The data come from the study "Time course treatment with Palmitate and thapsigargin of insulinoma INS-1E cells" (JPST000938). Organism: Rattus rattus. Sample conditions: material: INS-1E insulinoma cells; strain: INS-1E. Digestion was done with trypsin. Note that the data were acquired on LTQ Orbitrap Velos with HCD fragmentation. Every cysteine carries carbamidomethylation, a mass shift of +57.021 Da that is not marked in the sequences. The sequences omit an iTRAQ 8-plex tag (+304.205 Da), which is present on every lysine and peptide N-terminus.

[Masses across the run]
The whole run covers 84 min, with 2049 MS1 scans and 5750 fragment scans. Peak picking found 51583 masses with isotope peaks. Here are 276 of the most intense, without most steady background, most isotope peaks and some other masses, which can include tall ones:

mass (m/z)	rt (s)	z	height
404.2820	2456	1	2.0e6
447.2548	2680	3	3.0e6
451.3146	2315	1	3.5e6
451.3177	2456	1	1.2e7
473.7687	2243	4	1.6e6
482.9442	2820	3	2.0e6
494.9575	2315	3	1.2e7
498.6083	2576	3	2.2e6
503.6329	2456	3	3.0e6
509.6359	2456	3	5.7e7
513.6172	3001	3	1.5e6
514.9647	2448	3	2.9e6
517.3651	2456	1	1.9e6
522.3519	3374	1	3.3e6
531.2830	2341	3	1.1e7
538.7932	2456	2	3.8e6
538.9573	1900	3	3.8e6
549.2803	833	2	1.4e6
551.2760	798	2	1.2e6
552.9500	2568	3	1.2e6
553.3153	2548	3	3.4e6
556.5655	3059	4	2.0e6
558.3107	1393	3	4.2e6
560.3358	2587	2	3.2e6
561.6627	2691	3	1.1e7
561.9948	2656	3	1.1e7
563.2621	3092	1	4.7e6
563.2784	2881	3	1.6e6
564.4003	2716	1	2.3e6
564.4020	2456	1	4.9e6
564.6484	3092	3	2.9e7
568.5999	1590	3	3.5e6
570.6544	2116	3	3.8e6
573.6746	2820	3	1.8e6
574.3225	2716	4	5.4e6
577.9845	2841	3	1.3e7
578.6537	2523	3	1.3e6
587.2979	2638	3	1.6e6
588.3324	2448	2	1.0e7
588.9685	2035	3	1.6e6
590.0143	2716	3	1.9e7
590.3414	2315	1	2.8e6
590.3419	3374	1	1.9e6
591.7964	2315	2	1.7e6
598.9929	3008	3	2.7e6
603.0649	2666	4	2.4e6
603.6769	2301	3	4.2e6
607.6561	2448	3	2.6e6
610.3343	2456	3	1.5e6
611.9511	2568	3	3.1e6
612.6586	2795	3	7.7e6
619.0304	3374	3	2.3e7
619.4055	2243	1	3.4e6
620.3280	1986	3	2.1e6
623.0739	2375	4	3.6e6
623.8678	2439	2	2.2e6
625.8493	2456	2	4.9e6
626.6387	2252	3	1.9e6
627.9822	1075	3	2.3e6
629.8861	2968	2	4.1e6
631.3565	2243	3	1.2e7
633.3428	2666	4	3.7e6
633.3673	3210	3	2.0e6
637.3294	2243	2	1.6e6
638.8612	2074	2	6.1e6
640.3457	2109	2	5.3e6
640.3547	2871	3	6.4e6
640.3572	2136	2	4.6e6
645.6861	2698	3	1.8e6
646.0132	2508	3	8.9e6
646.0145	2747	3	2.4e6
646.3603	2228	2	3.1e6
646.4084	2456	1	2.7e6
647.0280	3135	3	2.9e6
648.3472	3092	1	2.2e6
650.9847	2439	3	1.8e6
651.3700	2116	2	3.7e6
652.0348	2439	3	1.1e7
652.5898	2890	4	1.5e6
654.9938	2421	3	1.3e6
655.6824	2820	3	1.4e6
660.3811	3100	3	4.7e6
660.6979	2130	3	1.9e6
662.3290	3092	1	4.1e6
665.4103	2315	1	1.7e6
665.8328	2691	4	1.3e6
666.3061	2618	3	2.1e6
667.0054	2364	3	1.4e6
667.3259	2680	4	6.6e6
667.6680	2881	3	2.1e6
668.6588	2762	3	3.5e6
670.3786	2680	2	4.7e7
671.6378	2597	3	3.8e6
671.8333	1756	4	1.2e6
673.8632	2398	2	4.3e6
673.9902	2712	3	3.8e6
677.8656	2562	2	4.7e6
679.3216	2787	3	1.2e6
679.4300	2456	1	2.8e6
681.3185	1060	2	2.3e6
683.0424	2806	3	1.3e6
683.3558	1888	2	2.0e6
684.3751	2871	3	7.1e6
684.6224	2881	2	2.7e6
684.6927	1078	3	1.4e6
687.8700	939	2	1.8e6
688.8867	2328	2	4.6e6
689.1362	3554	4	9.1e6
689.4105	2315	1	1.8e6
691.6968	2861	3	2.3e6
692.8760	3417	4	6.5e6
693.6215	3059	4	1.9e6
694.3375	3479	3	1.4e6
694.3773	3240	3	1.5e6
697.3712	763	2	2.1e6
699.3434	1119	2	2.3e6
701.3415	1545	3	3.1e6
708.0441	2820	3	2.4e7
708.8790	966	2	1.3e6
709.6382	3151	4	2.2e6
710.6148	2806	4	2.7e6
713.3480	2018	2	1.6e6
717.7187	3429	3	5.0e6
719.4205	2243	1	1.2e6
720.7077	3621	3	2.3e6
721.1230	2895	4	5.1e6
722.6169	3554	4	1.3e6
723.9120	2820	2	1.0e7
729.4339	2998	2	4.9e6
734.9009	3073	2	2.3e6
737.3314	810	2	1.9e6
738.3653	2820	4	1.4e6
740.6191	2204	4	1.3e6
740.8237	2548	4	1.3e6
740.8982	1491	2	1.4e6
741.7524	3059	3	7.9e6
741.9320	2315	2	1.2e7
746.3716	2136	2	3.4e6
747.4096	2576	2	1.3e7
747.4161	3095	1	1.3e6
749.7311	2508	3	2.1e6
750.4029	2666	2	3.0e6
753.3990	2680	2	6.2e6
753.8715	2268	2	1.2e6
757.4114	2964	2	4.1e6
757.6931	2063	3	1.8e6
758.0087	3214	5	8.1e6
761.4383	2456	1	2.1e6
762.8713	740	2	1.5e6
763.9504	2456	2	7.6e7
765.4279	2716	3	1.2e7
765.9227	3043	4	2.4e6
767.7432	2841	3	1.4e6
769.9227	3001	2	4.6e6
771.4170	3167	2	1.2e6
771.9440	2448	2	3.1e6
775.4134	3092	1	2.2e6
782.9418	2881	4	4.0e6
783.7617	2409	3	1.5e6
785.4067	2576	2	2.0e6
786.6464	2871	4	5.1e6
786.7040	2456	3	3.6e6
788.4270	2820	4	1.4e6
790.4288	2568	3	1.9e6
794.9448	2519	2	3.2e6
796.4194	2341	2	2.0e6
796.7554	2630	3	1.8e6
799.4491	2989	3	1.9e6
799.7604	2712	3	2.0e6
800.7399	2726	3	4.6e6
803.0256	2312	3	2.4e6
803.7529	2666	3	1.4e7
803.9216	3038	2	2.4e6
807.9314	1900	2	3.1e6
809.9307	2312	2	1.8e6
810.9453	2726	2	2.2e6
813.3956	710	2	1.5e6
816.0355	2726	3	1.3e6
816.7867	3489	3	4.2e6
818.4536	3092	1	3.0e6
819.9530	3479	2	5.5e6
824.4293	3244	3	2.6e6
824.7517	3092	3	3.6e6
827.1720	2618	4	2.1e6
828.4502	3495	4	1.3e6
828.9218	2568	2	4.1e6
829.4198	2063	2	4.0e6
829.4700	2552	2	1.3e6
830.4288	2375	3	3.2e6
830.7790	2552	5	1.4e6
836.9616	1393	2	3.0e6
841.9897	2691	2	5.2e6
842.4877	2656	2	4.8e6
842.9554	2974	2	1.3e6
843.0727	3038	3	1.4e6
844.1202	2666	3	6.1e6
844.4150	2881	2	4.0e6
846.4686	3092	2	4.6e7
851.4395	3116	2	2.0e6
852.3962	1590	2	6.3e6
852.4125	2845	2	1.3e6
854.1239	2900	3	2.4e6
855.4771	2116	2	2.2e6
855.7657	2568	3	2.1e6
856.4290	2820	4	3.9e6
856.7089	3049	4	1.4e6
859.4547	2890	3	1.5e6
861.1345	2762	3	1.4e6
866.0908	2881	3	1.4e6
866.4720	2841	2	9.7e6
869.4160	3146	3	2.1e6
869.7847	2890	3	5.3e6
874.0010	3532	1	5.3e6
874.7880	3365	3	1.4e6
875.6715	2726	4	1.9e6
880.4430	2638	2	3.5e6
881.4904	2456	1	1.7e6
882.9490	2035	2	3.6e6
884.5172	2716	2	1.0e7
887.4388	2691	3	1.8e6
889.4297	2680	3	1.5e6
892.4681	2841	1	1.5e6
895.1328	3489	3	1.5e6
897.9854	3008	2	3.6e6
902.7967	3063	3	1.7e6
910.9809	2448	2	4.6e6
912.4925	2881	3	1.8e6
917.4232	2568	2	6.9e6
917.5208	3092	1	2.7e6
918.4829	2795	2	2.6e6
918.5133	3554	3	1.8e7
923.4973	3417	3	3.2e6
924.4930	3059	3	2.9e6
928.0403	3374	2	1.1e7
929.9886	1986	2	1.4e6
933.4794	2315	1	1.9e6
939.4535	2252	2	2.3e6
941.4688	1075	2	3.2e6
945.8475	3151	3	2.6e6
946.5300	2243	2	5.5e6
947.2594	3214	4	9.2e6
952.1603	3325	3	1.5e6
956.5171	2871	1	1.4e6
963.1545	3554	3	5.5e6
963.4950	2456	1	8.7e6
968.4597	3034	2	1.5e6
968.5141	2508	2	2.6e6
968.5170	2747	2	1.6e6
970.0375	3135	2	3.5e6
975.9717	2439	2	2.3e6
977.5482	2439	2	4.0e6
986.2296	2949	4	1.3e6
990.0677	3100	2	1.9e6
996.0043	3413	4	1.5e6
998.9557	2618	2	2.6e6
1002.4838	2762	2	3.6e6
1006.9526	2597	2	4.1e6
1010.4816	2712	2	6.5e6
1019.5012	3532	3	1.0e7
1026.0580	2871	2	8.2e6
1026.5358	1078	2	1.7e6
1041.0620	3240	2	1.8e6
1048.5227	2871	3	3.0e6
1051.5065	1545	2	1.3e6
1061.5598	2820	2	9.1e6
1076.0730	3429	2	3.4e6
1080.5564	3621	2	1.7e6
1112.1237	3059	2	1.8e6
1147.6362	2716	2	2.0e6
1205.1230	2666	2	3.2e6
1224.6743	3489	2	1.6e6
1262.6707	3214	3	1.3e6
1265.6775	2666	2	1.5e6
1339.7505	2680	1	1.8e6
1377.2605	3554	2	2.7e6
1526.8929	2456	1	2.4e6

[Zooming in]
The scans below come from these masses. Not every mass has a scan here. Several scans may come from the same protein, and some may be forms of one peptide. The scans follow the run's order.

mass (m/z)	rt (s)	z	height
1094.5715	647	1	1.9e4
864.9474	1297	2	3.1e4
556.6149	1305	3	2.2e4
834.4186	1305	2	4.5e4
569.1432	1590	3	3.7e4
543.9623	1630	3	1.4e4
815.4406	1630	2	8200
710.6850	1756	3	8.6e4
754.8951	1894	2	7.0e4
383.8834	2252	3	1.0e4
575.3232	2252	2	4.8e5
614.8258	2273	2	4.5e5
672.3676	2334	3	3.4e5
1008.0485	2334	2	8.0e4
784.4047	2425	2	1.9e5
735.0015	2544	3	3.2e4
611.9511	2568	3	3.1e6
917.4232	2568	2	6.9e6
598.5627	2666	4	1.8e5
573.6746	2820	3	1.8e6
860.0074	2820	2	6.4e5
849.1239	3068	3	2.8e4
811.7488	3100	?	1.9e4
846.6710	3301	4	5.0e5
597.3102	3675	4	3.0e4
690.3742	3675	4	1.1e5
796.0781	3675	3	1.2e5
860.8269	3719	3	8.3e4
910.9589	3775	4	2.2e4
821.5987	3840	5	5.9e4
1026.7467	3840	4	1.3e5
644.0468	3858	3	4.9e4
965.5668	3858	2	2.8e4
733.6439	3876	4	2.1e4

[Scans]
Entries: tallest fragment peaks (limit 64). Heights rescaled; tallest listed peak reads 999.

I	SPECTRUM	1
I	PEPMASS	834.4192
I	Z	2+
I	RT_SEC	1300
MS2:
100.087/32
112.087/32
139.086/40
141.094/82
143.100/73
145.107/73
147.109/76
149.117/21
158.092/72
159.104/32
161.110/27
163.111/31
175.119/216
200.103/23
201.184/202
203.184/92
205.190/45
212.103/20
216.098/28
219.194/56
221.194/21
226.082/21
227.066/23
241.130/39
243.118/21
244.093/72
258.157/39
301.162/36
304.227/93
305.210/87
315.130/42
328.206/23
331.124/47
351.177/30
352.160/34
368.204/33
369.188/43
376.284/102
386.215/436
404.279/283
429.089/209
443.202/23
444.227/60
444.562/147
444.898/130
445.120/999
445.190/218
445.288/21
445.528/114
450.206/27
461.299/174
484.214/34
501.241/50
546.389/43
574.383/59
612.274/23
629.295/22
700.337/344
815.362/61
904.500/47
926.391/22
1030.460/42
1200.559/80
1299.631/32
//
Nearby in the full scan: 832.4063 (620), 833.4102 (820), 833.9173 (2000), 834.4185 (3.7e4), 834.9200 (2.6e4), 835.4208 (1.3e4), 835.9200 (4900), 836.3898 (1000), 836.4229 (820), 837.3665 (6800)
Possible peptides:
1) VGLSQDAQDQM(ox)R - 99%
Protein: non-specific serine/threonine protein kinase (Lats1, F1M2K4, Rattus norvegicus)
Peak labels:
ion	m/z
y1	175.119
y3	450.206
b1	404.279
b2	461.299
b3	574.383
b6	904.500
y1-NH3	158.092
y2-CH4SO	258.157
y3-CH4SO	386.215
y4-CH4SO	501.241
y5-CH4SO	629.295
y6-CH4SO	700.337
y7-CH4SO	815.362
y9-CH4SO	1030.460
y11-CH4SO	1200.559
a1	376.284
a3	546.389
imm(R-NH3)	112.087
tag ion	305.210

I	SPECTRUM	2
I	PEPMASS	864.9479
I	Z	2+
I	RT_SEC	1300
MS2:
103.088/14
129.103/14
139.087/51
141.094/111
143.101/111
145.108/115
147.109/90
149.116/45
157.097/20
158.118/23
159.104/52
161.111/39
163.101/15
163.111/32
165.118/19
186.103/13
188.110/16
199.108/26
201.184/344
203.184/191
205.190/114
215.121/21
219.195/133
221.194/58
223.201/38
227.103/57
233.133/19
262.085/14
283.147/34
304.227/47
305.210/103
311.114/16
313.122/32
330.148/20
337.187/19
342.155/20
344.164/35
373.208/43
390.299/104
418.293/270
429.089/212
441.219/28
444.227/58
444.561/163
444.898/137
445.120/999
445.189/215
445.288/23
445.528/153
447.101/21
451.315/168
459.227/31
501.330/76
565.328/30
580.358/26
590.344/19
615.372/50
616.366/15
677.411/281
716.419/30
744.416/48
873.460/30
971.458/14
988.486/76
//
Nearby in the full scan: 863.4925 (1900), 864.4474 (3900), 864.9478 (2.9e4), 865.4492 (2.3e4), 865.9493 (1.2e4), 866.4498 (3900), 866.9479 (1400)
Possible peptides:
1) IM(ox)NEEDPEK - 99%
Protein: PAT complex subunit CCDC47 (Ccdc47, Q5U2X6, Rattus norvegicus)
Peak labels:
ion	m/z
y1	451.315
y2	580.358
y3	677.411
b1	418.293
b2	565.328
b2-CH4SO	501.330
b3-CH4SO	615.372
b4-CH4SO	744.416
b5-CH4SO	873.460
b6-CH4SO	988.486
a1	390.299
tag ion	305.210
b3-CH4SO 13C	616.366

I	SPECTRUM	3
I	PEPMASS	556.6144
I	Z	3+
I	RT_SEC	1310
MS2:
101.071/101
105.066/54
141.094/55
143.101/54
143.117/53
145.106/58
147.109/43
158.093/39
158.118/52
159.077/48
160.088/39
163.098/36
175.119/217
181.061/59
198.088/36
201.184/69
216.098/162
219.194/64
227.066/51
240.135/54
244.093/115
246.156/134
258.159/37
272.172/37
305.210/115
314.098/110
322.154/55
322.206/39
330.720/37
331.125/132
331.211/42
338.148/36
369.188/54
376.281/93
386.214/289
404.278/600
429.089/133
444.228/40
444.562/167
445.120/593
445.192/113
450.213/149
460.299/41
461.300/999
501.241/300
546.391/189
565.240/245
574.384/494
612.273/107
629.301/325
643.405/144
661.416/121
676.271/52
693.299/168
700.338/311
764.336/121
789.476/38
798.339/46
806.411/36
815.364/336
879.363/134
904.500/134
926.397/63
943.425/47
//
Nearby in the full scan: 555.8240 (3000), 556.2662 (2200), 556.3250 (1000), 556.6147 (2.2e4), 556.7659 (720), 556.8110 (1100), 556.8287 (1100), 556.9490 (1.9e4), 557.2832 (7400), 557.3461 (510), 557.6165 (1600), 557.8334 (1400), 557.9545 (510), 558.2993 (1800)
Same neutral mass as scan 1, in a different charge state and at about the same time. Recurring here: that scan's b1, b2, b3, b6, y1 and y3.
Possible peptides:
1) VGLSQDAQDQM(ox)R - 99%
Protein: non-specific serine/threonine protein kinase (Lats1, F1M2K4, Rattus norvegicus)
Peak labels:
ion	m/z
y1	175.119
y2	322.154
y3	450.213
y4	565.240
y5	693.299
y6	764.336
y7	879.363
b1	404.278
b2	461.300
b3	574.384
b4	661.416
b5	789.476
b6	904.500
y1-NH3	158.093
y2-CH4SO	258.159
y3-CH4SO	386.214
y4-CH4SO	501.241
y5-CH4SO	629.301
y5-NH3	676.271
y5-H2O++	338.148
y6-CH4SO	700.338
y7-CH4SO	815.364
y8-CH4SO	943.425
b4-H2O	643.405
a1	376.281
a3	546.391
internal SQ-H2O	198.088
internal SQ	216.098
internal QD	244.093
internal SQD	331.125
imm(Q)	101.071
tag ion	305.210

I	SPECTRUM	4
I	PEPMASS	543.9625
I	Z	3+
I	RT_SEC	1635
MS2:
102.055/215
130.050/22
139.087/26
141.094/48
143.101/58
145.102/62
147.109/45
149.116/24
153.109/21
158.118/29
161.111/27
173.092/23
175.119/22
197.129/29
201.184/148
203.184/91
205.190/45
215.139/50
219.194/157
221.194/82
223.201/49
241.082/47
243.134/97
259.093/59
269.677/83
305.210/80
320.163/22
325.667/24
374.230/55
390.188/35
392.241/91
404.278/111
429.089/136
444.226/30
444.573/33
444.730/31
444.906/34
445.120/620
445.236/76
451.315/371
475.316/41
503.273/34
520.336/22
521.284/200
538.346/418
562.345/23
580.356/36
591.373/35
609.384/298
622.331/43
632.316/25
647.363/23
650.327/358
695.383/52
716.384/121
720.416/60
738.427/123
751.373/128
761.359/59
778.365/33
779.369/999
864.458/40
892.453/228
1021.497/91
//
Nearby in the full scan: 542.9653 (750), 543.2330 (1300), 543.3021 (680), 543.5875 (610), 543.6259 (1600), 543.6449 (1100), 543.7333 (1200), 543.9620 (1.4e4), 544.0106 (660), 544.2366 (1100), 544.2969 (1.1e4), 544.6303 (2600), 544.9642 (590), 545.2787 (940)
Possible peptides:
1) SEEELEASK - 99%
Protein: F-actin monooxygenase (Mical3, A0A8I6A4K7, Rattus norvegicus)
Peak labels:
ion	m/z
y1	451.315
y2	538.346
y2++	269.677
y3	609.384
y4	738.427
b1	392.241
b2	521.284
b3	650.327
b4	779.369
b5	892.453
b6	1021.497
y2-H2O	520.336
y3-H2O	591.373
y4-H2O	720.416
b2-H2O	503.273
b3-H2O	632.316
b4-H2O	761.359
a3	622.331
a4	751.373
a5	864.458
internal EL-CO	215.139
internal EE-H2O	241.082
internal EL	243.134
internal EE	259.093
imm(E)	102.055
tag ion	305.210

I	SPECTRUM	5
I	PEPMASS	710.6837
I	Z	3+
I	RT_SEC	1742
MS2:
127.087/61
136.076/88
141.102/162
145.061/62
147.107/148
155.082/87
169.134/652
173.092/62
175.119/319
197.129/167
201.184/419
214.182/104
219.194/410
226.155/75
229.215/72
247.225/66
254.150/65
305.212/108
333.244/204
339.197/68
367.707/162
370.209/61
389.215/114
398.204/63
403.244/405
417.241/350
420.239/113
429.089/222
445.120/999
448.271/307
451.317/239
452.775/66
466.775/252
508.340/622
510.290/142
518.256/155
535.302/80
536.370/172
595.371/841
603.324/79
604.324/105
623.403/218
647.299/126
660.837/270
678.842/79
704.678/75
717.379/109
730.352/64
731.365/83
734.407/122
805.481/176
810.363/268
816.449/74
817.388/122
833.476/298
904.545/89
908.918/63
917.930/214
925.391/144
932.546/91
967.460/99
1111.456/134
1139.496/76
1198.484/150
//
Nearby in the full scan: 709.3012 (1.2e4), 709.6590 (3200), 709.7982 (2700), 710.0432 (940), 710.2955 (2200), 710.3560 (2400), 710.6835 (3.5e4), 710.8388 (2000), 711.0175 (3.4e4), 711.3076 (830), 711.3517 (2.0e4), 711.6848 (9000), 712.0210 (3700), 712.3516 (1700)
Possible peptides:
1) RSEGVVSGEDYEEVDR - 90%
Protein: RING-type E3 ubiquitin transferase (Zfp598, D3ZR64, Rattus norvegicus)
Peak labels:
ion	m/z
y1	175.119
y3	389.215
y4	518.256
y5	647.299
y6	810.363
y7	925.391
y9	1111.456
y10	1198.484
b3++	339.197
b4	734.407
b4++	367.707
b5	833.476
b5++	417.241
b6	932.546
b6++	466.775
b7++	510.290
b9++	603.324
b10++	660.837
b4-NH3	717.379
b5-NH3	816.449
a5	805.481
a6	904.545
parent-H2O+++	704.678
imm(Y)	136.076
tag ion	305.212

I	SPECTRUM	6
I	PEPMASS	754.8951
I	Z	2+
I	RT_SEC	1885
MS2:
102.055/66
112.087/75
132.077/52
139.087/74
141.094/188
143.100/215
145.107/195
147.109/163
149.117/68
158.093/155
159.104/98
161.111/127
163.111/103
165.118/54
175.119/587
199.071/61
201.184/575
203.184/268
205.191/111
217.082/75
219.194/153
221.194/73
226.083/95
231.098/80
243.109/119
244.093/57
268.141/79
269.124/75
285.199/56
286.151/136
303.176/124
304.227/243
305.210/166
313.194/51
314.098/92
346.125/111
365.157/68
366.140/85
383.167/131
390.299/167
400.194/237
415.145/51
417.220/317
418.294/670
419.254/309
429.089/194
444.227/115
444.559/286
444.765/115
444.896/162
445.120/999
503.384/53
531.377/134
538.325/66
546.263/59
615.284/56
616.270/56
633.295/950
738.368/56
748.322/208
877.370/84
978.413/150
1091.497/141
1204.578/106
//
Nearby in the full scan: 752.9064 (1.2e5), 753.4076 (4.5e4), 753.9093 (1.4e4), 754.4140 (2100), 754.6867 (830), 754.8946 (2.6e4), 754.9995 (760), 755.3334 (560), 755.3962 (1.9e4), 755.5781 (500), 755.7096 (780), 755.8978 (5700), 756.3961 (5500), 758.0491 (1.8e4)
Possible peptides:
1) LLTEDSENQR - 99%
Protein: E2F transcription factor 3 (E2f3, A0A0G2K0V6, Rattus norvegicus)
Peak labels:
ion	m/z
y1	175.119
y2	303.176
y3	417.220
y4	546.263
y5	633.295
y6	748.322
y7	877.370
y8	978.413
y9	1091.497
b1	418.294
b2	531.377
y1-NH3	158.093
y2-NH3	286.151
y3-NH3	400.194
y5-H2O	615.284
y5-NH3	616.270
a1	390.299
a2	503.384
internal TED	346.125
imm(E)	102.055
imm(R-NH3)	112.087
tag ion	305.210

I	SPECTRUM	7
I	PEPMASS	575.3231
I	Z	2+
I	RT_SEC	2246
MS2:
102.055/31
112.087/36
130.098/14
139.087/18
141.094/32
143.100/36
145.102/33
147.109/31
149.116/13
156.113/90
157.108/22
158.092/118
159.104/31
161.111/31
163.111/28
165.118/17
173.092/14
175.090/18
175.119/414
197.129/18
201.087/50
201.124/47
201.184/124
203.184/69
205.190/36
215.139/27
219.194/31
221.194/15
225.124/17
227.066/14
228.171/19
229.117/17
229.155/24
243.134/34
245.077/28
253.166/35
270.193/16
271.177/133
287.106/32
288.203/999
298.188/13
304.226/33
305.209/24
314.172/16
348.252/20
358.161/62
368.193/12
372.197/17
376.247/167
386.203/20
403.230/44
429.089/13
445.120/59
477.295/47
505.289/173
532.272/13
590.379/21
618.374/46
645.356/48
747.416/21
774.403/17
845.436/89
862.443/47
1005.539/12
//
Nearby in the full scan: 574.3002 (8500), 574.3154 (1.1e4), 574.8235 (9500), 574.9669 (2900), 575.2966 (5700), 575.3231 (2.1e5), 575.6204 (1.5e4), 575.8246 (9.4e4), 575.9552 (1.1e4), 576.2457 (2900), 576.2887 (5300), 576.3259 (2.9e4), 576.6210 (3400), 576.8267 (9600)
Possible peptides:
1) AELEDLR - 99%
Protein: E3 ubiquitin protein ligase (Rnf20, D3ZYQ9, Rattus norvegicus)
Peak labels:
ion	m/z
y1	175.119
y2	288.203
y3	403.230
y4	532.272
y5	645.356
y6	774.403
b1	376.247
b2	505.289
b3	618.374
b4	747.416
b5	862.443
y1-H2O	157.108
y1-NH3	158.092
y2-H2O	270.193
y2-NH3	271.177
y3-NH3	386.203
y5-H2O++	314.172
a1	348.252
a2	477.295
a3	590.379
internal DL-CO	201.124
internal EL-CO	215.139
internal EL-H2O	225.124
internal ED-H2O	227.066
internal DL	229.117
internal EL	243.134
internal ED	245.077
internal LED	358.161
imm(E)	102.055
imm(R-NH3)	112.087
tag ion	305.209

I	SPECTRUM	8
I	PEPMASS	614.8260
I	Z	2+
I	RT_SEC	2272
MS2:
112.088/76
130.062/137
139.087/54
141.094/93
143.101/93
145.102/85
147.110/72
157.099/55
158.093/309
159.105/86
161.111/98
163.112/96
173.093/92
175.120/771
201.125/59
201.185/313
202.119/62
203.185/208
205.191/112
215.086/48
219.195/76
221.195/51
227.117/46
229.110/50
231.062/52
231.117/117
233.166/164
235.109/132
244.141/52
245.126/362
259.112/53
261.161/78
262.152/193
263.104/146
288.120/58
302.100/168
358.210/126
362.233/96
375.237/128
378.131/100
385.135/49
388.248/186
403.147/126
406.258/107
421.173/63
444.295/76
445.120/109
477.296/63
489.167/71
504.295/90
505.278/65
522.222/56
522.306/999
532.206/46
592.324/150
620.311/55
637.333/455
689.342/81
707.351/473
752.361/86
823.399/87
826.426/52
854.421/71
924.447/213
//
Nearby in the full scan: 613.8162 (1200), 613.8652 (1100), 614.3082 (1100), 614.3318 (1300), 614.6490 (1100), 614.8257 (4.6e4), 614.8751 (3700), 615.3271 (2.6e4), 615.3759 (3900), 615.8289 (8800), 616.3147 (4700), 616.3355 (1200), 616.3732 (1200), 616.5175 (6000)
Possible peptides:
1) TADDFLSR - 99%
Protein: Cyclin-H (Ccnh, Q9R1A0, Rattus norvegicus)
Peak labels:
ion	m/z
y1	175.120
y2	262.152
y3	375.237
y4	522.306
y5	637.333
y6	752.361
y7	823.399
b1	406.258
b2	477.296
b3	592.324
b4	707.351
b5	854.421
y1-NH3	158.093
y2-H2O	244.141
y2-NH3	245.126
y3-NH3	358.210
y4-H2O	504.295
y4-NH3	505.278
y5-NH3	620.311
b4-H2O	689.342
a5	826.426
internal LS	201.125
internal DD	231.062
internal FL-CO	233.166
internal DF-CO	235.109
internal FL	261.161
internal DF	263.104
internal ADD	302.100
internal DDF	378.131
imm(R-NH3)	112.088

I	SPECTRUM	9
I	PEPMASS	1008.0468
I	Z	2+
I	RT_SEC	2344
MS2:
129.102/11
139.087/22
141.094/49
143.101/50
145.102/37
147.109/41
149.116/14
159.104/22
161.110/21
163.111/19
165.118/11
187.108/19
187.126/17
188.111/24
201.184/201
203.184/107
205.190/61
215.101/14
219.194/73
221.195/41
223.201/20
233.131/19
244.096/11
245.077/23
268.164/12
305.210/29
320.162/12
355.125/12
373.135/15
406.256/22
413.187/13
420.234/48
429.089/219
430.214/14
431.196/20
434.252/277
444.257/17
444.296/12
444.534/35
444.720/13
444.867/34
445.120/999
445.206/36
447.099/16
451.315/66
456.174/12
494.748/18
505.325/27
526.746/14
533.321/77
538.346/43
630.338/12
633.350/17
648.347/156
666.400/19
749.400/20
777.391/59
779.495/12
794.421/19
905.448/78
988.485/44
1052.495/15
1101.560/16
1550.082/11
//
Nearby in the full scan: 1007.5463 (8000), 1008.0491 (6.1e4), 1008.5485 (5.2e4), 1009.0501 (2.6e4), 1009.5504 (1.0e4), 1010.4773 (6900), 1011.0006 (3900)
Possible peptides:
1) EVDEQM(ox)LAIQSK - 99%
Protein: Tubulin beta-3 chain (Tubb3, Q4QRB4, Rattus norvegicus)
Peak labels:
ion	m/z
y1	451.315
y2	538.346
y3	666.400
y4	779.495
b1	434.252
b2	533.321
b3	648.347
b4	777.391
b5	905.448
b6	1052.495
b3-H2O	630.338
b6-CH4SO	988.485
b7-CH4SO	1101.560
a1	406.256
a2	505.325
a4	749.400
internal DEQ-H2O	355.125
internal DEQ	373.135
tag ion	305.210

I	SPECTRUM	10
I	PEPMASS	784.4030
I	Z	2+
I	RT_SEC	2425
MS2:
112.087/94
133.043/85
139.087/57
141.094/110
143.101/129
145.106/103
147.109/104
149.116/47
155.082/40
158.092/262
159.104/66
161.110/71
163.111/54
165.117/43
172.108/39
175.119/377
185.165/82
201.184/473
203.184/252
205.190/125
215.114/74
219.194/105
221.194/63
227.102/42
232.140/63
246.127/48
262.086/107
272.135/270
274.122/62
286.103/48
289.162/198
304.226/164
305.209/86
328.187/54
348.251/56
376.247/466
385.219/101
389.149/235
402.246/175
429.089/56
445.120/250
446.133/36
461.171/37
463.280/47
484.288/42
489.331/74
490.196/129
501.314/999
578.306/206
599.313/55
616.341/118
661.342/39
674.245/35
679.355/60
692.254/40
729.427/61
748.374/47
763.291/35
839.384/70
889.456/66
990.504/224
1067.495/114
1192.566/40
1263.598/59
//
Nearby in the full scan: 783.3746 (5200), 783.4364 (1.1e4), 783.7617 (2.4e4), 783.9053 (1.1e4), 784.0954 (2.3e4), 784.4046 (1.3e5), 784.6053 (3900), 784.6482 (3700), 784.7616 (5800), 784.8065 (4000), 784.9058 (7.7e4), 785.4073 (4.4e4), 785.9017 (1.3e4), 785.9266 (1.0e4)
Possible peptides:
1) ASDTCLDVIGGR - 99%
Protein: Crystallin beta-gamma domain containing 3 (Crybg3, M0RDY6, Rattus norvegicus)
Peak labels:
ion	m/z
y1	175.119
y2	232.140
y3	289.162
y4	402.246
y5	501.314
y6	616.341
y7	729.427
y8	889.456
y9	990.504
y11	1192.566
b1	376.247
b2	463.280
b3	578.306
b4	679.355
b5	839.384
b7	1067.495
y1-NH3	158.092
y2-NH3	215.114
y3-NH3	272.135
y4-NH3	385.219
y5-NH3	484.288
y6-NH3	599.313
b4-H2O	661.342
a1	348.251
internal CL-CO	246.127
internal TC	262.086
internal CL	274.122
internal LDV	328.187
internal CLD	389.149
internal DTCL	490.196
imm(R-NH3)	112.087
imm(C(cam))	133.043
tag ion	305.209

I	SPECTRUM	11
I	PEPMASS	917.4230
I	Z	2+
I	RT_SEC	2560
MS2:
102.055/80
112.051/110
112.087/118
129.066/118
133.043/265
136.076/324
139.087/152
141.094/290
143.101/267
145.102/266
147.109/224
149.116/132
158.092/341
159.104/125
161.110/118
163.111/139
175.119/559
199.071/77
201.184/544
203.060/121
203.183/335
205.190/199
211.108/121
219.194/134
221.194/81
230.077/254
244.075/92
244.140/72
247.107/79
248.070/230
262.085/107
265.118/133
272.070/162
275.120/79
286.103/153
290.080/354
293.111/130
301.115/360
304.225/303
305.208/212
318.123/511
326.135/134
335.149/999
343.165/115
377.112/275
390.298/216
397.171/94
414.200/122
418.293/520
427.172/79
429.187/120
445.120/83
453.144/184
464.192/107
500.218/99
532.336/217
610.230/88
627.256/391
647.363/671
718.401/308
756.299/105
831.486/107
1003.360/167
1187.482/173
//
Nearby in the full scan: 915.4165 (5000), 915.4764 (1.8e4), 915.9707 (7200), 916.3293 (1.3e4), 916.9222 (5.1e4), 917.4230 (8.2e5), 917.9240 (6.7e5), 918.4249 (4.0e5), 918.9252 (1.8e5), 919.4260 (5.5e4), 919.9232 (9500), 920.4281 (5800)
Possible peptides:
1) INDALSCEYECR - 99%
Protein: Family with sequence similarity 98, member B (Fam98b, D4AE02, Rattus norvegicus)
Peak labels:
ion	m/z
y1	175.119
y2	335.149
y3	464.192
y4	627.256
y5	756.299
y7	1003.360
y9	1187.482
b1	418.293
b2	532.336
b3	647.363
b4	718.401
b5	831.486
y1-NH3	158.092
y2-NH3	318.123
y4-NH3	610.230
a1	390.298
internal ND	230.077
internal SC	248.070
internal CE-CO	262.085
internal EY-CO	265.118
internal CE-H2O	272.070
internal CE	290.080
internal EY	293.111
internal NDA	301.115
internal SCE	377.112
internal NDAL	414.200
internal CEY	453.144
imm(E)	102.055
imm(R-NH3)	112.087
imm(C(cam))	133.043
imm(Y)	136.076
tag ion	305.208

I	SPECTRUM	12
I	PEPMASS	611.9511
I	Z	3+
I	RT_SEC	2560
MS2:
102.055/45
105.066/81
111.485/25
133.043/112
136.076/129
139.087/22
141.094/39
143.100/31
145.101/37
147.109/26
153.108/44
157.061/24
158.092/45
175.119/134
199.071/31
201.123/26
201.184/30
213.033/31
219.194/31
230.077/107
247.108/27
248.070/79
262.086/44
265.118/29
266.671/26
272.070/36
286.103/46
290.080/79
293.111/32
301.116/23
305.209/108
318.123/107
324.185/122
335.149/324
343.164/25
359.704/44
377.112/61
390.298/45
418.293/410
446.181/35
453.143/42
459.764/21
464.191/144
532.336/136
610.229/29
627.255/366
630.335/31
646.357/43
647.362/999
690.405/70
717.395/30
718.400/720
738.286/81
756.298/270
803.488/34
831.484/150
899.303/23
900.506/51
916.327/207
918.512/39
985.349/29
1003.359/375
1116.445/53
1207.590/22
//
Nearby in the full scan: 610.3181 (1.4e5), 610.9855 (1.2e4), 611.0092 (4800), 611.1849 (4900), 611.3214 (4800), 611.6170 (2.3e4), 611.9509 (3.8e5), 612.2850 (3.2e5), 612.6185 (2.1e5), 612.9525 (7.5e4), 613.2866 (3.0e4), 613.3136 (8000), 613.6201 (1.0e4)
The same neutral mass as scan 11, at another charge and at about the same time. Shared peaks include scan 11's b4, b5, y1, y2, y3, y4, y5 and y7.
Possible peptides:
1) INDALSCEYECR - 99%
Protein: Family with sequence similarity 98, member B (Fam98b, D4AE02, Rattus norvegicus)
Peak labels:
ion	m/z
y1	175.119
y2	335.149
y3	464.191
y4	627.255
y5	756.298
y6	916.327
y7	1003.359
y8	1116.445
b1	418.293
b2	532.336
b3	647.362
b4	718.400
b5	831.484
b6	918.512
b8	1207.590
y1-NH3	158.092
y2-NH3	318.123
y3-H2O	446.181
y4-NH3	610.229
y5-H2O	738.286
y6-NH3	899.303
y7-H2O	985.349
b3-NH3	630.335
b6-H2O	900.506
a1	390.298
a4	690.405
a5	803.488
internal LS	201.123
internal ND	230.077
internal SC	248.070
internal CE-CO	262.086
internal EY-CO	265.118
internal CE-H2O	272.070
internal CE	290.080
internal EY	293.111
internal NDA	301.116
internal SCE	377.112
internal CEY	453.143
imm(E)	102.055
imm(C(cam))	133.043
imm(Y)	136.076
tag ion	305.209

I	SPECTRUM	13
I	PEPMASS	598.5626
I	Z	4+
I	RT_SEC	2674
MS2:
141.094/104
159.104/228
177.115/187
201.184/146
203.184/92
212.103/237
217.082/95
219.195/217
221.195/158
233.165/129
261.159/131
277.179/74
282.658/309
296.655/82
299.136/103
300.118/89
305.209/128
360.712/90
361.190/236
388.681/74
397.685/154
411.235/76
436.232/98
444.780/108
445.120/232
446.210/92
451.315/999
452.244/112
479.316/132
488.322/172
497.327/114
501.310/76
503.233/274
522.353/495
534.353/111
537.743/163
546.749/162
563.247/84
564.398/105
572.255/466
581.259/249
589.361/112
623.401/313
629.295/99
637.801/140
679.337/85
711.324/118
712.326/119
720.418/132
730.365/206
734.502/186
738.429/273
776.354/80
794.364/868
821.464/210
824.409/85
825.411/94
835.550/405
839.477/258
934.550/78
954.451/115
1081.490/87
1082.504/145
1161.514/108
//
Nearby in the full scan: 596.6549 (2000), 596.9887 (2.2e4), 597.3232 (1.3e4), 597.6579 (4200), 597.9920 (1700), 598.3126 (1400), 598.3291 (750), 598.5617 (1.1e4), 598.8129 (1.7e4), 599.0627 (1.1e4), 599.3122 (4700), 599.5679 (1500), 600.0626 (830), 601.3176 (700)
Possible peptides:
1) M(ox)S(-h2o)ASDPNSSIFLTDTAK - 50%
2) M(ox)SASD(-h2o)PNSSIFLTDTAK - 25%
3) M(ox)SAS(-h2o)DPNSSIFLTDTAK - 15%
Same sequence; the site is what is uncertain.
Protein: Tryptophan--tRNA ligase, cytoplasmic (Wars1, Q6P7B0, Rattus norvegicus)
Peak labels, assuming the first:
ion	m/z
y1	451.315
y2	522.353
y3	623.401
y4	738.429
y5	839.477
b1	452.244
b4	679.337
b5	794.364
y4-H2O	720.418
y4-H2O++	360.712
y5-H2O	821.464
y5-H2O++	411.235
y6-H2O	934.550
b5-CH4SO	730.365
b5-H2O	776.354
b9-H2O	1161.514
internal PNS	299.136
internal SDP	300.118
tag ion	305.209

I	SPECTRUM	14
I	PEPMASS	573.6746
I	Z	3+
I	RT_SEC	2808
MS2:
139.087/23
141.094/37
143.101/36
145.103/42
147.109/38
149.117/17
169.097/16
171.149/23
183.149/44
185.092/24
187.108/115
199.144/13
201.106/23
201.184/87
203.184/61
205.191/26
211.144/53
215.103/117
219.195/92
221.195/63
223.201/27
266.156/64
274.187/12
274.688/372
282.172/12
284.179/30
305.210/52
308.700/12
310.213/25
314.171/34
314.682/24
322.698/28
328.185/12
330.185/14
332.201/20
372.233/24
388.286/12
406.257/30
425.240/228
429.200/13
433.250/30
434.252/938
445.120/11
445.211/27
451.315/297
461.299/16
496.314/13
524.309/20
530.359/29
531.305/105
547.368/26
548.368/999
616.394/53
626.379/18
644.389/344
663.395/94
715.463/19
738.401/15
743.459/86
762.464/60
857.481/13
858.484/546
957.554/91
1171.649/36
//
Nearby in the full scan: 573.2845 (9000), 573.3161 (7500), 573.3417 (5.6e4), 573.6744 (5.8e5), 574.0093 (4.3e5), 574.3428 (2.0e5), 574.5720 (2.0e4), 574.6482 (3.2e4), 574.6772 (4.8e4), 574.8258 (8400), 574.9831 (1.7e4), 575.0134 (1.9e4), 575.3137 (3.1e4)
Possible peptides:
1) EPLVDVVDPK - 99%
Protein: Protein arginine N-methyltransferase 1 (Prmt1, Q63009, Rattus norvegicus)
Peak labels:
ion	m/z
y1	451.315
y2	548.368
y2++	274.688
y3	663.395
y3++	332.201
y4	762.464
b1	434.252
b2	531.305
b3	644.389
b4	743.459
b5	858.484
b6	957.554
b8	1171.649
y2-H2O	530.359
b3-H2O	626.379
a1	406.257
a3	616.394
a4	715.463
internal VV-CO	171.149
internal PL-CO	183.149
internal VD-CO	187.108
internal VV	199.144
internal PL	211.144
internal VD	215.103
internal PLV	310.213
internal VDV	314.171
internal LVD	328.185
internal PLVD	425.240
internal DVVD	429.200
internal PLVDV	524.309
tag ion	305.210

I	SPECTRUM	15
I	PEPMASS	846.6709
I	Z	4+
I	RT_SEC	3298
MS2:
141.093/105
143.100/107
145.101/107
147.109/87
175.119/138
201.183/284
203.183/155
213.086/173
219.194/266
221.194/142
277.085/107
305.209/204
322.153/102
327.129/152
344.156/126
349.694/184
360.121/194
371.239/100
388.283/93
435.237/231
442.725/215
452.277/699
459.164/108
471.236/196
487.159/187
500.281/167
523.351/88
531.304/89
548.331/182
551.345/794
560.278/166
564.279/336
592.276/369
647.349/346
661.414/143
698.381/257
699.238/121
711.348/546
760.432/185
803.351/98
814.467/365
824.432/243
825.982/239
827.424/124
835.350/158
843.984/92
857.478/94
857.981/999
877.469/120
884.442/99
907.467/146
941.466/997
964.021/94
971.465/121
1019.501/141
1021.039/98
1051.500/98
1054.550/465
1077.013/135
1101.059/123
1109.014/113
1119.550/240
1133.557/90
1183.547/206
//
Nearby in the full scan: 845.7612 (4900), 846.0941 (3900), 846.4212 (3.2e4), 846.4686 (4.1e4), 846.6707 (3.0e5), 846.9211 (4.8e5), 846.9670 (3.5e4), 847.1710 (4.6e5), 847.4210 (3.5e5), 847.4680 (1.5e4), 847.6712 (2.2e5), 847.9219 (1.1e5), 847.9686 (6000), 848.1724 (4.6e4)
Possible peptides: no peptide assigned

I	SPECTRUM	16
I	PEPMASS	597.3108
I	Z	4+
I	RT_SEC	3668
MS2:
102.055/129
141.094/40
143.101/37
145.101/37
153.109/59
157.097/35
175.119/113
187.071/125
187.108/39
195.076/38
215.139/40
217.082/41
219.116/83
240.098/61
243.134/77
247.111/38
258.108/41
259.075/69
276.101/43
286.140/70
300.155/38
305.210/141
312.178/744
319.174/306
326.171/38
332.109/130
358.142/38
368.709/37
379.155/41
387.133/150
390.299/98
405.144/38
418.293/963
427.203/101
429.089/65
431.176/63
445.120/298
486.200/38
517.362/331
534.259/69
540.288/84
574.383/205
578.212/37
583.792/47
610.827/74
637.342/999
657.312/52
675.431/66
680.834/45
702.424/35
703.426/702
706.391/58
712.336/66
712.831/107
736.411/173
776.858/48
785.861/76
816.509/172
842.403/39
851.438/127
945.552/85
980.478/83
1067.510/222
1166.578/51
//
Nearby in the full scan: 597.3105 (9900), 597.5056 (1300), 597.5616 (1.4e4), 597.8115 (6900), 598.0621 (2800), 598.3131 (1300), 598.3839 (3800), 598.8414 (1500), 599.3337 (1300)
Possible peptides:
1) IVGELEQM(ox)VSEDVPLDHR - 99%
Protein: Vigilin (Hdlbp, Q9Z1A6, Rattus norvegicus)
Peak labels:
ion	m/z
y1	175.119
y2	312.178
y3	427.203
y4	540.288
y5	637.342
y5++	319.174
y6	736.411
y6++	368.709
y7	851.438
y8	980.478
y9	1067.510
y9++	534.259
y10	1166.578
y10++	583.792
y11++	657.312
y13++	785.861
y14++	842.403
b1	418.293
b2	517.362
b3	574.383
b4	703.426
b5	816.509
b6	945.552
y12-H2O++	712.336
y12-NH3++	712.831
y13-H2O++	776.858
a1	390.299
a4	675.431
internal VG	157.097
internal GE	187.071
internal VS	187.108
internal EL-CO	215.139
internal SE	217.082
internal M(ox)V-CO	219.116
internal EQ-H2O	240.098
internal EL	243.134
internal M(ox)V	247.111
internal EQ	258.108
internal QM(ox)	276.101
internal VGE	286.140
internal GEL	300.155
internal PLD	326.171
internal SED	332.109
internal EQM(ox)-H2O	387.133
internal EQM(ox)	405.144
internal VSED	431.176
imm(E)	102.055
tag ion	305.210

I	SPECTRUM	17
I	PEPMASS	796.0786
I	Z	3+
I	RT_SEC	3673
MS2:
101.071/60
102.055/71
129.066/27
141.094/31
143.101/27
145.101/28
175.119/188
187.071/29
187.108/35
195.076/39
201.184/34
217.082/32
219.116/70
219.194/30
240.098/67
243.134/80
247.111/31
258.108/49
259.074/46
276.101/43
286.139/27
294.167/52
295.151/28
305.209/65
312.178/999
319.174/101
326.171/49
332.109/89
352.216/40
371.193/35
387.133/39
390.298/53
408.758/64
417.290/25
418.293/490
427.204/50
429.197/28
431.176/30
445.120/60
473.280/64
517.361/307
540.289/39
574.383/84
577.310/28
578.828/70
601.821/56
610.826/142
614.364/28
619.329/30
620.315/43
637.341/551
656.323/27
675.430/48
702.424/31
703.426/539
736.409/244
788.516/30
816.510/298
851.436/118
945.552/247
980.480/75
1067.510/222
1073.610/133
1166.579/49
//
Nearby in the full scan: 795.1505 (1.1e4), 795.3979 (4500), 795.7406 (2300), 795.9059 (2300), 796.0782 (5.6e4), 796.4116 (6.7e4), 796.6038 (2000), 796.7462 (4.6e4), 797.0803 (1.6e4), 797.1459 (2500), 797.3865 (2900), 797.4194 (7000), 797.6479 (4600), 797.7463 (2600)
The same neutral mass as scan 16, at another charge and at about the same time. Recurring here: that scan's y4, y5, y5++, y6, y7, y8, y9 and y10.
Possible peptides:
1) IVGELEQM(ox)VSEDVPLDHR - 99%
Protein: Vigilin (Hdlbp, Q9Z1A6, Rattus norvegicus)
Peak labels:
ion	m/z
y1	175.119
y2	312.178
y3	427.204
y4	540.289
y5	637.341
y5++	319.174
y6	736.409
y7	851.436
y8	980.480
y9	1067.510
y10	1166.579
b1	418.293
b2	517.361
b3	574.383
b4	703.426
b5	816.510
b6	945.552
b7	1073.610
y2-H2O	294.167
y2-NH3	295.151
y5-H2O	619.329
y5-NH3	620.315
a1	390.298
a4	675.430
a5	788.516
internal GE	187.071
internal VS	187.108
internal SE	217.082
internal M(ox)V-CO	219.116
internal EQ-H2O	240.098
internal EL	243.134
internal M(ox)V	247.111
internal EQ	258.108
internal QM(ox)	276.101
internal VGE	286.139
internal PLD	326.171
internal SED	332.109
internal LEQ	371.193
internal GELE	429.197
internal VSED	431.176
imm(Q)	101.071
imm(E)	102.055
tag ion	305.209

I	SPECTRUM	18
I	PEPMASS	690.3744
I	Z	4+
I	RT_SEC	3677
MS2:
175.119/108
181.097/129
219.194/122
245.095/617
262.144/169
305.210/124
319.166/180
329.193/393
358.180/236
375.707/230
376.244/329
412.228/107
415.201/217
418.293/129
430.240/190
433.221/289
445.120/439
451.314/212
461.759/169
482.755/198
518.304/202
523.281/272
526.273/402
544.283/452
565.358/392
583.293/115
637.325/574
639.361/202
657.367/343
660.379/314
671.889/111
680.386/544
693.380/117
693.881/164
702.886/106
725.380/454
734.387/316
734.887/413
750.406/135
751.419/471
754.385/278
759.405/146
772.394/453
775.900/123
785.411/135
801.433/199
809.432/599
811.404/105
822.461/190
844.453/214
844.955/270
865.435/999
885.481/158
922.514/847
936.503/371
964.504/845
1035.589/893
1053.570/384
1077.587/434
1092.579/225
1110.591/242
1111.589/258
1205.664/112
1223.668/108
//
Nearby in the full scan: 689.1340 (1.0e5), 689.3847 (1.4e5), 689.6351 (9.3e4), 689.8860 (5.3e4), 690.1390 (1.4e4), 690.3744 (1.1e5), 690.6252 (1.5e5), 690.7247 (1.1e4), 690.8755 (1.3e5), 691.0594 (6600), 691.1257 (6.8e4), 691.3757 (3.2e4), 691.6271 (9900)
Possible peptides:
1) AM(ox)NLDVLLTPM(ox)LGPALDLNTPGR - 99%
Protein: Fatty-acid amide hydrolase 1 (Faah, P97612, Rattus norvegicus)
Peak labels:
ion	m/z
y1	175.119
y3	329.193
y4	430.240
y5	544.283
y6	657.367
y7	772.394
y8	885.481
y10	1053.570
y11	1110.591
y12	1223.668
y14++	734.387
b1	376.244
b2	523.281
b3	637.325
b4	750.406
b5	865.435
b6	964.504
b7	1077.587
y4-H2O	412.228
y5-H2O	526.273
y6-H2O	639.361
y7-H2O	754.385
y11-H2O	1092.579
y12-H2O	1205.664
y14-H2O++	725.380
y15-H2O++	775.900
b5-CH4SO	801.433
a6	936.503
internal PM(ox)	245.095
internal PM(ox)L	358.180
internal PM(ox)LG	415.201
internal PM(ox)LGPA	583.293
tag ion	305.210
y14++ 13C	734.887
y11 13C	1111.589

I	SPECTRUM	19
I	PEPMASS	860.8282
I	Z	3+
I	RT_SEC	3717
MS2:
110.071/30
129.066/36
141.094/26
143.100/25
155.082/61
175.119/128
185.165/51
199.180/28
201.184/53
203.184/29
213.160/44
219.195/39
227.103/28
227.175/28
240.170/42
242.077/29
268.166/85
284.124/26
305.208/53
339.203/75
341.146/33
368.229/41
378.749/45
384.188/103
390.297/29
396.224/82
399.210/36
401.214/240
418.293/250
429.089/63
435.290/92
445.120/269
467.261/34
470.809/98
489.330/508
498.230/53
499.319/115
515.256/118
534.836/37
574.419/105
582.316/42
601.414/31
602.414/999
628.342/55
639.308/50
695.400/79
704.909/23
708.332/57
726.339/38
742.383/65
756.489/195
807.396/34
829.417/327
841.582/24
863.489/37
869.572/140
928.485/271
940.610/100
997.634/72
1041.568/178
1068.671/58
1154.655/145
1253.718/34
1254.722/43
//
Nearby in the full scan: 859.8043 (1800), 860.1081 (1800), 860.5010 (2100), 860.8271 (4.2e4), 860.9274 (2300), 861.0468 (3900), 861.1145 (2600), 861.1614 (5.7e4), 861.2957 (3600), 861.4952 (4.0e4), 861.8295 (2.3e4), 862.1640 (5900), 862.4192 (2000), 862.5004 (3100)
Possible peptides:
1) IAIPGLAGAGN(deam)SVLLVSNLNPER - 55%
2) IAIPGLAGAGNSVLLVSNLNPER via the M+1 peak - 40%
Protein: Polypyrimidine tract-binding protein 1 (Ptbp1, Q00438, Rattus norvegicus)
Peak labels, assuming the first:
ion	m/z
y1	175.119
y3	401.214
y4	515.256
y5	628.342
y6	742.383
y7	829.417
y8	928.485
y9	1041.568
y10	1154.655
y11	1253.718
b1	418.293
b2	489.330
b3	602.414
b5	756.489
b6	869.572
b7	940.610
b8	997.634
b9	1068.671
y3-NH3	384.188
y4-NH3	498.230
a1	390.297
a3	574.419
a6	841.582
internal AG	129.066
internal PG	155.082
internal VL-CO	185.165
internal LL-CO	199.180
internal VL	213.160
internal PE	227.103
internal LL	227.175
internal IPG	268.166
internal AIPG	339.203
internal NPE	341.146
internal PGLAG	396.224
internal PGLAGA	467.261
tag ion	305.208
y11 13C	1254.722

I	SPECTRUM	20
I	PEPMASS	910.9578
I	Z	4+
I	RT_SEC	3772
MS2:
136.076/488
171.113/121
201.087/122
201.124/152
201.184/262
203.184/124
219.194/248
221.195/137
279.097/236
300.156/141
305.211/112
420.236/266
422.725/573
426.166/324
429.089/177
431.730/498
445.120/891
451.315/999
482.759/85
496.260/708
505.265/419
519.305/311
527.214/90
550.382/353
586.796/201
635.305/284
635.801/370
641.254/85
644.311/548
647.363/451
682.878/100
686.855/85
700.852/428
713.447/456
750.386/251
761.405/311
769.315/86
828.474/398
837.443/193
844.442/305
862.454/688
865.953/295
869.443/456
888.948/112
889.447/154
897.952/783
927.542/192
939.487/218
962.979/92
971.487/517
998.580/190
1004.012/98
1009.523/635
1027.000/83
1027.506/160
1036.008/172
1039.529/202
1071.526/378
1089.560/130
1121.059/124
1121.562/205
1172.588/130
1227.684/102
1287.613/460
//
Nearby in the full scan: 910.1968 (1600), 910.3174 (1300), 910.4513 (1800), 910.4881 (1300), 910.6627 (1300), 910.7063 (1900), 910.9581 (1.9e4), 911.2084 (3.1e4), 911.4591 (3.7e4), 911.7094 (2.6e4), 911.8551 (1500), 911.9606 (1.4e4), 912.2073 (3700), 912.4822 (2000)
Possible peptides:
1) DVQNTFYDIVAEFGPM(ox)EHTQAVDYVK - 99%
Protein: NADPH--cytochrome P450 reductase (Por, P00388, Rattus norvegicus)
Peak labels:
ion	m/z
y1	451.315
y2	550.382
y3	713.447
y4	828.474
y5	927.542
y6	998.580
y8	1227.684
y9++	682.878
y12++	869.443
y13++	897.952
y14++	971.487
y15++	1036.008
y16++	1071.526
y17++	1121.059
b1	420.236
b2	519.305
b3	647.363
b4	761.405
b5	862.454
b6	1009.523
b7	1172.588
b8	1287.613
y12-CH4SO++	837.443
y13-CH4SO++	865.953
y13-H2O++	888.948
y13-NH3++	889.447
y14-CH4SO++	939.487
y14-NH3++	962.979
y15-CH4SO++	1004.012
y15-H2O++	1027.000
y16-CH4SO++	1039.529
b5-H2O	844.442
internal VA	171.113
internal AE	201.087
internal YD	279.097
internal VAE	300.156
internal FYD	426.166
internal TFYD	527.214
imm(Y)	136.076
tag ion	305.211
y15-H2O++ 13C	1027.506
y17++ 13C	1121.562

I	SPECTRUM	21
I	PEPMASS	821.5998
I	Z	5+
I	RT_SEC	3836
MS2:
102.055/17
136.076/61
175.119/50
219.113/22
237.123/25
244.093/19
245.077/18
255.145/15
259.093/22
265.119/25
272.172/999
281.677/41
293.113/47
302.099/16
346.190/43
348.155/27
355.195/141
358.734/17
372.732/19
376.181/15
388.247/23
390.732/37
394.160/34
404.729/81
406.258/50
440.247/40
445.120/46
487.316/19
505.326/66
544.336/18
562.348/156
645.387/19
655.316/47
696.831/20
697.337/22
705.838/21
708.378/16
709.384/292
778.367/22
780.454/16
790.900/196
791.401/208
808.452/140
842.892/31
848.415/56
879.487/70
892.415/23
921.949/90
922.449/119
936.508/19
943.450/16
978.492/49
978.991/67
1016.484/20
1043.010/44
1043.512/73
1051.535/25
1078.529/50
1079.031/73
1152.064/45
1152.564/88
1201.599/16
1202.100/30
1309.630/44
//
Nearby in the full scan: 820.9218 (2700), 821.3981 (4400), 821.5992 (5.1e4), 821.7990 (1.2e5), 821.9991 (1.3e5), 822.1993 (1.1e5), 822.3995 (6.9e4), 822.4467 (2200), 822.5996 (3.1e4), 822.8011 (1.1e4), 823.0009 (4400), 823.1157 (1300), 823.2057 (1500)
Possible peptides:
1) TVGM(ox)VAGDEETYEVFAELFDPVIQERHNGYDPR - 99%
Protein: Creatine kinase U-type, mitochondrial (Ckmt1, P25809, Rattus norvegicus)
Peak labels:
ion	m/z
y1	175.119
y2	272.172
y13++	790.900
y14++	848.415
y15++	921.949
y16++	978.492
y17++	1043.010
y18++	1078.529
y19++	1152.064
y20++	1201.599
b1	406.258
b2	505.326
b3	562.348
b4	709.384
b5	808.452
b6	879.487
b7	936.508
b8	1051.535
b10	1309.630
y2-NH3	255.145
b2-H2O	487.316
b3-H2O	544.336
b4-CH4SO	645.387
a5	780.454
internal FA	219.113
internal TY-CO	237.123
internal AGD	244.093
internal DE	245.077
internal EE	259.093
internal TY	265.119
internal YE	293.113
internal GDE	302.099
internal FAE	348.155
internal EVF	376.181
internal ETY	394.160
imm(E)	102.055
imm(Y)	136.076
y13++ 13C	791.401
y15++ 13C	922.449
y16++ 13C	978.991
y17++ 13C	1043.512
y18++ 13C	1079.031
y19++ 13C	1152.564
y20++ 13C	1202.100

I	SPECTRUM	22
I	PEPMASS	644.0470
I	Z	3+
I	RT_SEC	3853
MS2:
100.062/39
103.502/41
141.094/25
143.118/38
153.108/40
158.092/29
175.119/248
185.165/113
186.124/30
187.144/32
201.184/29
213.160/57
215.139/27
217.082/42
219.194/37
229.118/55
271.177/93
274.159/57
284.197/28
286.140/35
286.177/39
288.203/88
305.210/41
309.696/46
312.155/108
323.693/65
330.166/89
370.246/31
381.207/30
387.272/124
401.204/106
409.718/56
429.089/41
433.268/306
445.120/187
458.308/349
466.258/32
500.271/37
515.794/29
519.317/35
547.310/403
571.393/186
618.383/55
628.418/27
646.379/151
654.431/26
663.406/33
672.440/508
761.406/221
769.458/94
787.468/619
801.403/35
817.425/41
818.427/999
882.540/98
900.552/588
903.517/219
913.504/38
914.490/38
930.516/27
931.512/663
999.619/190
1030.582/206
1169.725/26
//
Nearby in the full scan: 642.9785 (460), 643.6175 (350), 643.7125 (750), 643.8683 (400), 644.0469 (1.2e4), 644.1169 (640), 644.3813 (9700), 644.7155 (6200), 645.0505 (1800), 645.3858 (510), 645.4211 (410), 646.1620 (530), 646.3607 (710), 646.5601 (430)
Possible peptides:
1) QNVDGLVLDTLAVIR - 99%
Protein: Ring finger and SPRY domain containing 1 (Rspry1, A0A0G2K1G4, Rattus norvegicus)
Peak labels:
ion	m/z
y1	175.119
y2	288.203
y3	387.272
y4	458.308
y5	571.393
y6	672.440
y7	787.468
y8	900.552
y9	999.619
y11	1169.725
b1	433.268
b2	547.310
b3	646.379
b4	761.406
b5	818.427
b6	931.512
b7	1030.582
y1-NH3	158.092
y2-NH3	271.177
y3-NH3	370.246
y6-H2O	654.431
y7-H2O	769.458
y8-H2O	882.540
b5-NH3	801.403
b6-H2O	913.504
b6-NH3	914.490
a2	519.317
a3	618.383
a6	903.517
internal LV-CO	185.165
internal TL-CO	187.144
internal LV	213.160
internal TL	215.139
internal DT	217.082
internal LD	229.118
internal LAV	284.197
internal DGL	286.140
internal TLA	286.177
internal LDT-H2O	312.155
internal LDT	330.166
internal DTLA	401.204
tag ion	305.210

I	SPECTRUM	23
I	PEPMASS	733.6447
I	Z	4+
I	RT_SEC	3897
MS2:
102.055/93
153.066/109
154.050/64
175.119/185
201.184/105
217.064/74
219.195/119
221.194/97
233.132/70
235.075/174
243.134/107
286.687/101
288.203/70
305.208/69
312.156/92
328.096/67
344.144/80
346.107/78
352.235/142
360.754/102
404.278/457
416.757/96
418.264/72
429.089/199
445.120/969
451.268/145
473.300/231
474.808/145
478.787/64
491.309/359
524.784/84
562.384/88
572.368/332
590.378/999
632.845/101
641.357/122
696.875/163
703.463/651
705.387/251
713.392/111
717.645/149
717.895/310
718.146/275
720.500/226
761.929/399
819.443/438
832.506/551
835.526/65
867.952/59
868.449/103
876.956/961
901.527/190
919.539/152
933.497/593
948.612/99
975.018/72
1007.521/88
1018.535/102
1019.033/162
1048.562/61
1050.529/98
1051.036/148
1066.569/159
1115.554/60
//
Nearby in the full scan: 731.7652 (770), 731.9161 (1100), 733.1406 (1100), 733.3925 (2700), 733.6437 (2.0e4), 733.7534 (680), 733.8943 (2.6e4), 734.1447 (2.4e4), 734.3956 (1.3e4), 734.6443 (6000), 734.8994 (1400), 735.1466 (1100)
Possible peptides:
1) VSVLESM(ox)IDDLQW(diox)DIDKIR - 85%
Protein: E3 ubiquitin protein ligase (Rnf20, D3ZYQ9, Rattus norvegicus)
Peak labels:
ion	m/z
y1	175.119
y2	288.203
y3	720.500
y3++	360.754
y4	835.526
y4++	418.264
y5	948.612
y5++	474.808
y7++	641.357
y8++	705.387
y9++	761.929
y10++	819.443
y11++	876.956
y12++	933.497
y14++	1050.529
b1	404.278
b2	491.309
b3	590.378
b4	703.463
b5	832.506
b6	919.539
b7	1066.569
y7-NH3++	632.845
y8-NH3++	696.875
y11-H2O++	867.952
y11-NH3++	868.449
y14-CH4SO++	1018.535
b2-H2O	473.300
b3-H2O	572.368
b6-H2O	901.527
b7-H2O	1048.562
a3	562.384
parent-CH4SO++++	717.645
internal SM(ox)-H2O	217.064
internal SM(ox)	235.075
internal LE	243.134
internal IDD	344.144
imm(E)	102.055
tag ion	305.208
parent-CH4SO++++ 13C	717.895
parent-CH4SO++++ 13C2	718.146
y14-CH4SO++ 13C	1019.033
y14++ 13C	1051.036

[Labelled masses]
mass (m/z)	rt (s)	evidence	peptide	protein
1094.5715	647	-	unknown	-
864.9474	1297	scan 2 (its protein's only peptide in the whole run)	IM(ox)NEEDPEK	Ccdc47 (rests on one peptide)
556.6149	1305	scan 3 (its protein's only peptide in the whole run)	VGLSQDAQDQM(ox)R	Lats1 (rests on one peptide)
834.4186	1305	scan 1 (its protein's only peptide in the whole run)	VGLSQDAQDQM(ox)R	Lats1 (rests on one peptide)
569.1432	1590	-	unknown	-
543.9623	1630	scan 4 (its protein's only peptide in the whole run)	SEEELEASK	Mical3 (rests on one peptide)
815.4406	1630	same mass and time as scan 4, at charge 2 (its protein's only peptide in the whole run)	SEEELEASK	Mical3 (rests on one peptide)
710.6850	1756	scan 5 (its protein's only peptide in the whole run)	RSEGVVSGEDYEEVDR	Zfp598 (rests on one peptide)
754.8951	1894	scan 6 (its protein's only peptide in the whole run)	LLTEDSENQR	E2f3 (rests on one peptide)
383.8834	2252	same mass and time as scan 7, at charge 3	AELEDLR	Rnf20
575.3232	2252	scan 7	AELEDLR	Rnf20
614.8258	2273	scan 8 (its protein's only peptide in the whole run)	TADDFLSR	Ccnh (rests on one peptide)
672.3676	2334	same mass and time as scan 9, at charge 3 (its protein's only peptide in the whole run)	EVDEQM(ox)LAIQSK	Tubb3 (rests on one peptide)
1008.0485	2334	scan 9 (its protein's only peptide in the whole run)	EVDEQM(ox)LAIQSK	Tubb3 (rests on one peptide)
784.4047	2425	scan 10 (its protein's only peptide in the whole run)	ASDTCLDVIGGR	Crybg3 (rests on one peptide)
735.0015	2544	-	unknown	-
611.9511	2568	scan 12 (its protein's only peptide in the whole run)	INDALSCEYECR	Fam98b (rests on one peptide)
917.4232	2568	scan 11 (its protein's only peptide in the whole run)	INDALSCEYECR	Fam98b (rests on one peptide)
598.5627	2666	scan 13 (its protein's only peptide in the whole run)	M(ox)S(-h2o)ASDPNSSIFLTDTAK (site uncertain)	Wars1 (rests on one peptide)
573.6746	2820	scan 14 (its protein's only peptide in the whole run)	EPLVDVVDPK	Prmt1 (rests on one peptide)
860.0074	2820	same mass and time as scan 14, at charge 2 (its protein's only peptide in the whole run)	EPLVDVVDPK	Prmt1 (rests on one peptide)
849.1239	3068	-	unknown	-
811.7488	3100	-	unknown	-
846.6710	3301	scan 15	unknown	-
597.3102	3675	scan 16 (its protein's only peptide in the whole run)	IVGELEQM(ox)VSEDVPLDHR	Hdlbp (rests on one peptide)
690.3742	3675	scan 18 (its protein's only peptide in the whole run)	AM(ox)NLDVLLTPM(ox)LGPALDLNTPGR	Faah (rests on one peptide)
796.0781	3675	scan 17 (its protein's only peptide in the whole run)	IVGELEQM(ox)VSEDVPLDHR	Hdlbp (rests on one peptide)
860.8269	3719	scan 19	IAIPGLAGAGN(deam)SVLLVSNLNPER (modification uncertain)	Ptbp1
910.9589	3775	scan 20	DVQNTFYDIVAEFGPM(ox)EHTQAVDYVK	Por
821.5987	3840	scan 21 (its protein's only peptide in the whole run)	TVGM(ox)VAGDEETYEVFAELFDPVIQERHNGYDPR	Ckmt1 (rests on one peptide)
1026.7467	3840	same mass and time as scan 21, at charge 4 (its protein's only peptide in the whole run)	TVGM(ox)VAGDEETYEVFAELFDPVIQERHNGYDPR	Ckmt1 (rests on one peptide)
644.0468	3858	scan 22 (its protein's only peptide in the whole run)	QNVDGLVLDTLAVIR	Rspry1 (rests on one peptide)
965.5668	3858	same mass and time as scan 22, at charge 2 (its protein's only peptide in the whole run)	QNVDGLVLDTLAVIR	Rspry1 (rests on one peptide)
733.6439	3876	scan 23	VSVLESM(ox)IDDLQW(diox)DIDKIR	Rnf20

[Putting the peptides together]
- Scans 7 and 23: 2 peptides of E3 ubiquitin protein ligase (Rnf20, D3ZYQ9, Rattus norvegicus). These scans cover residues 264-282 and 670-676 of its 973 residues.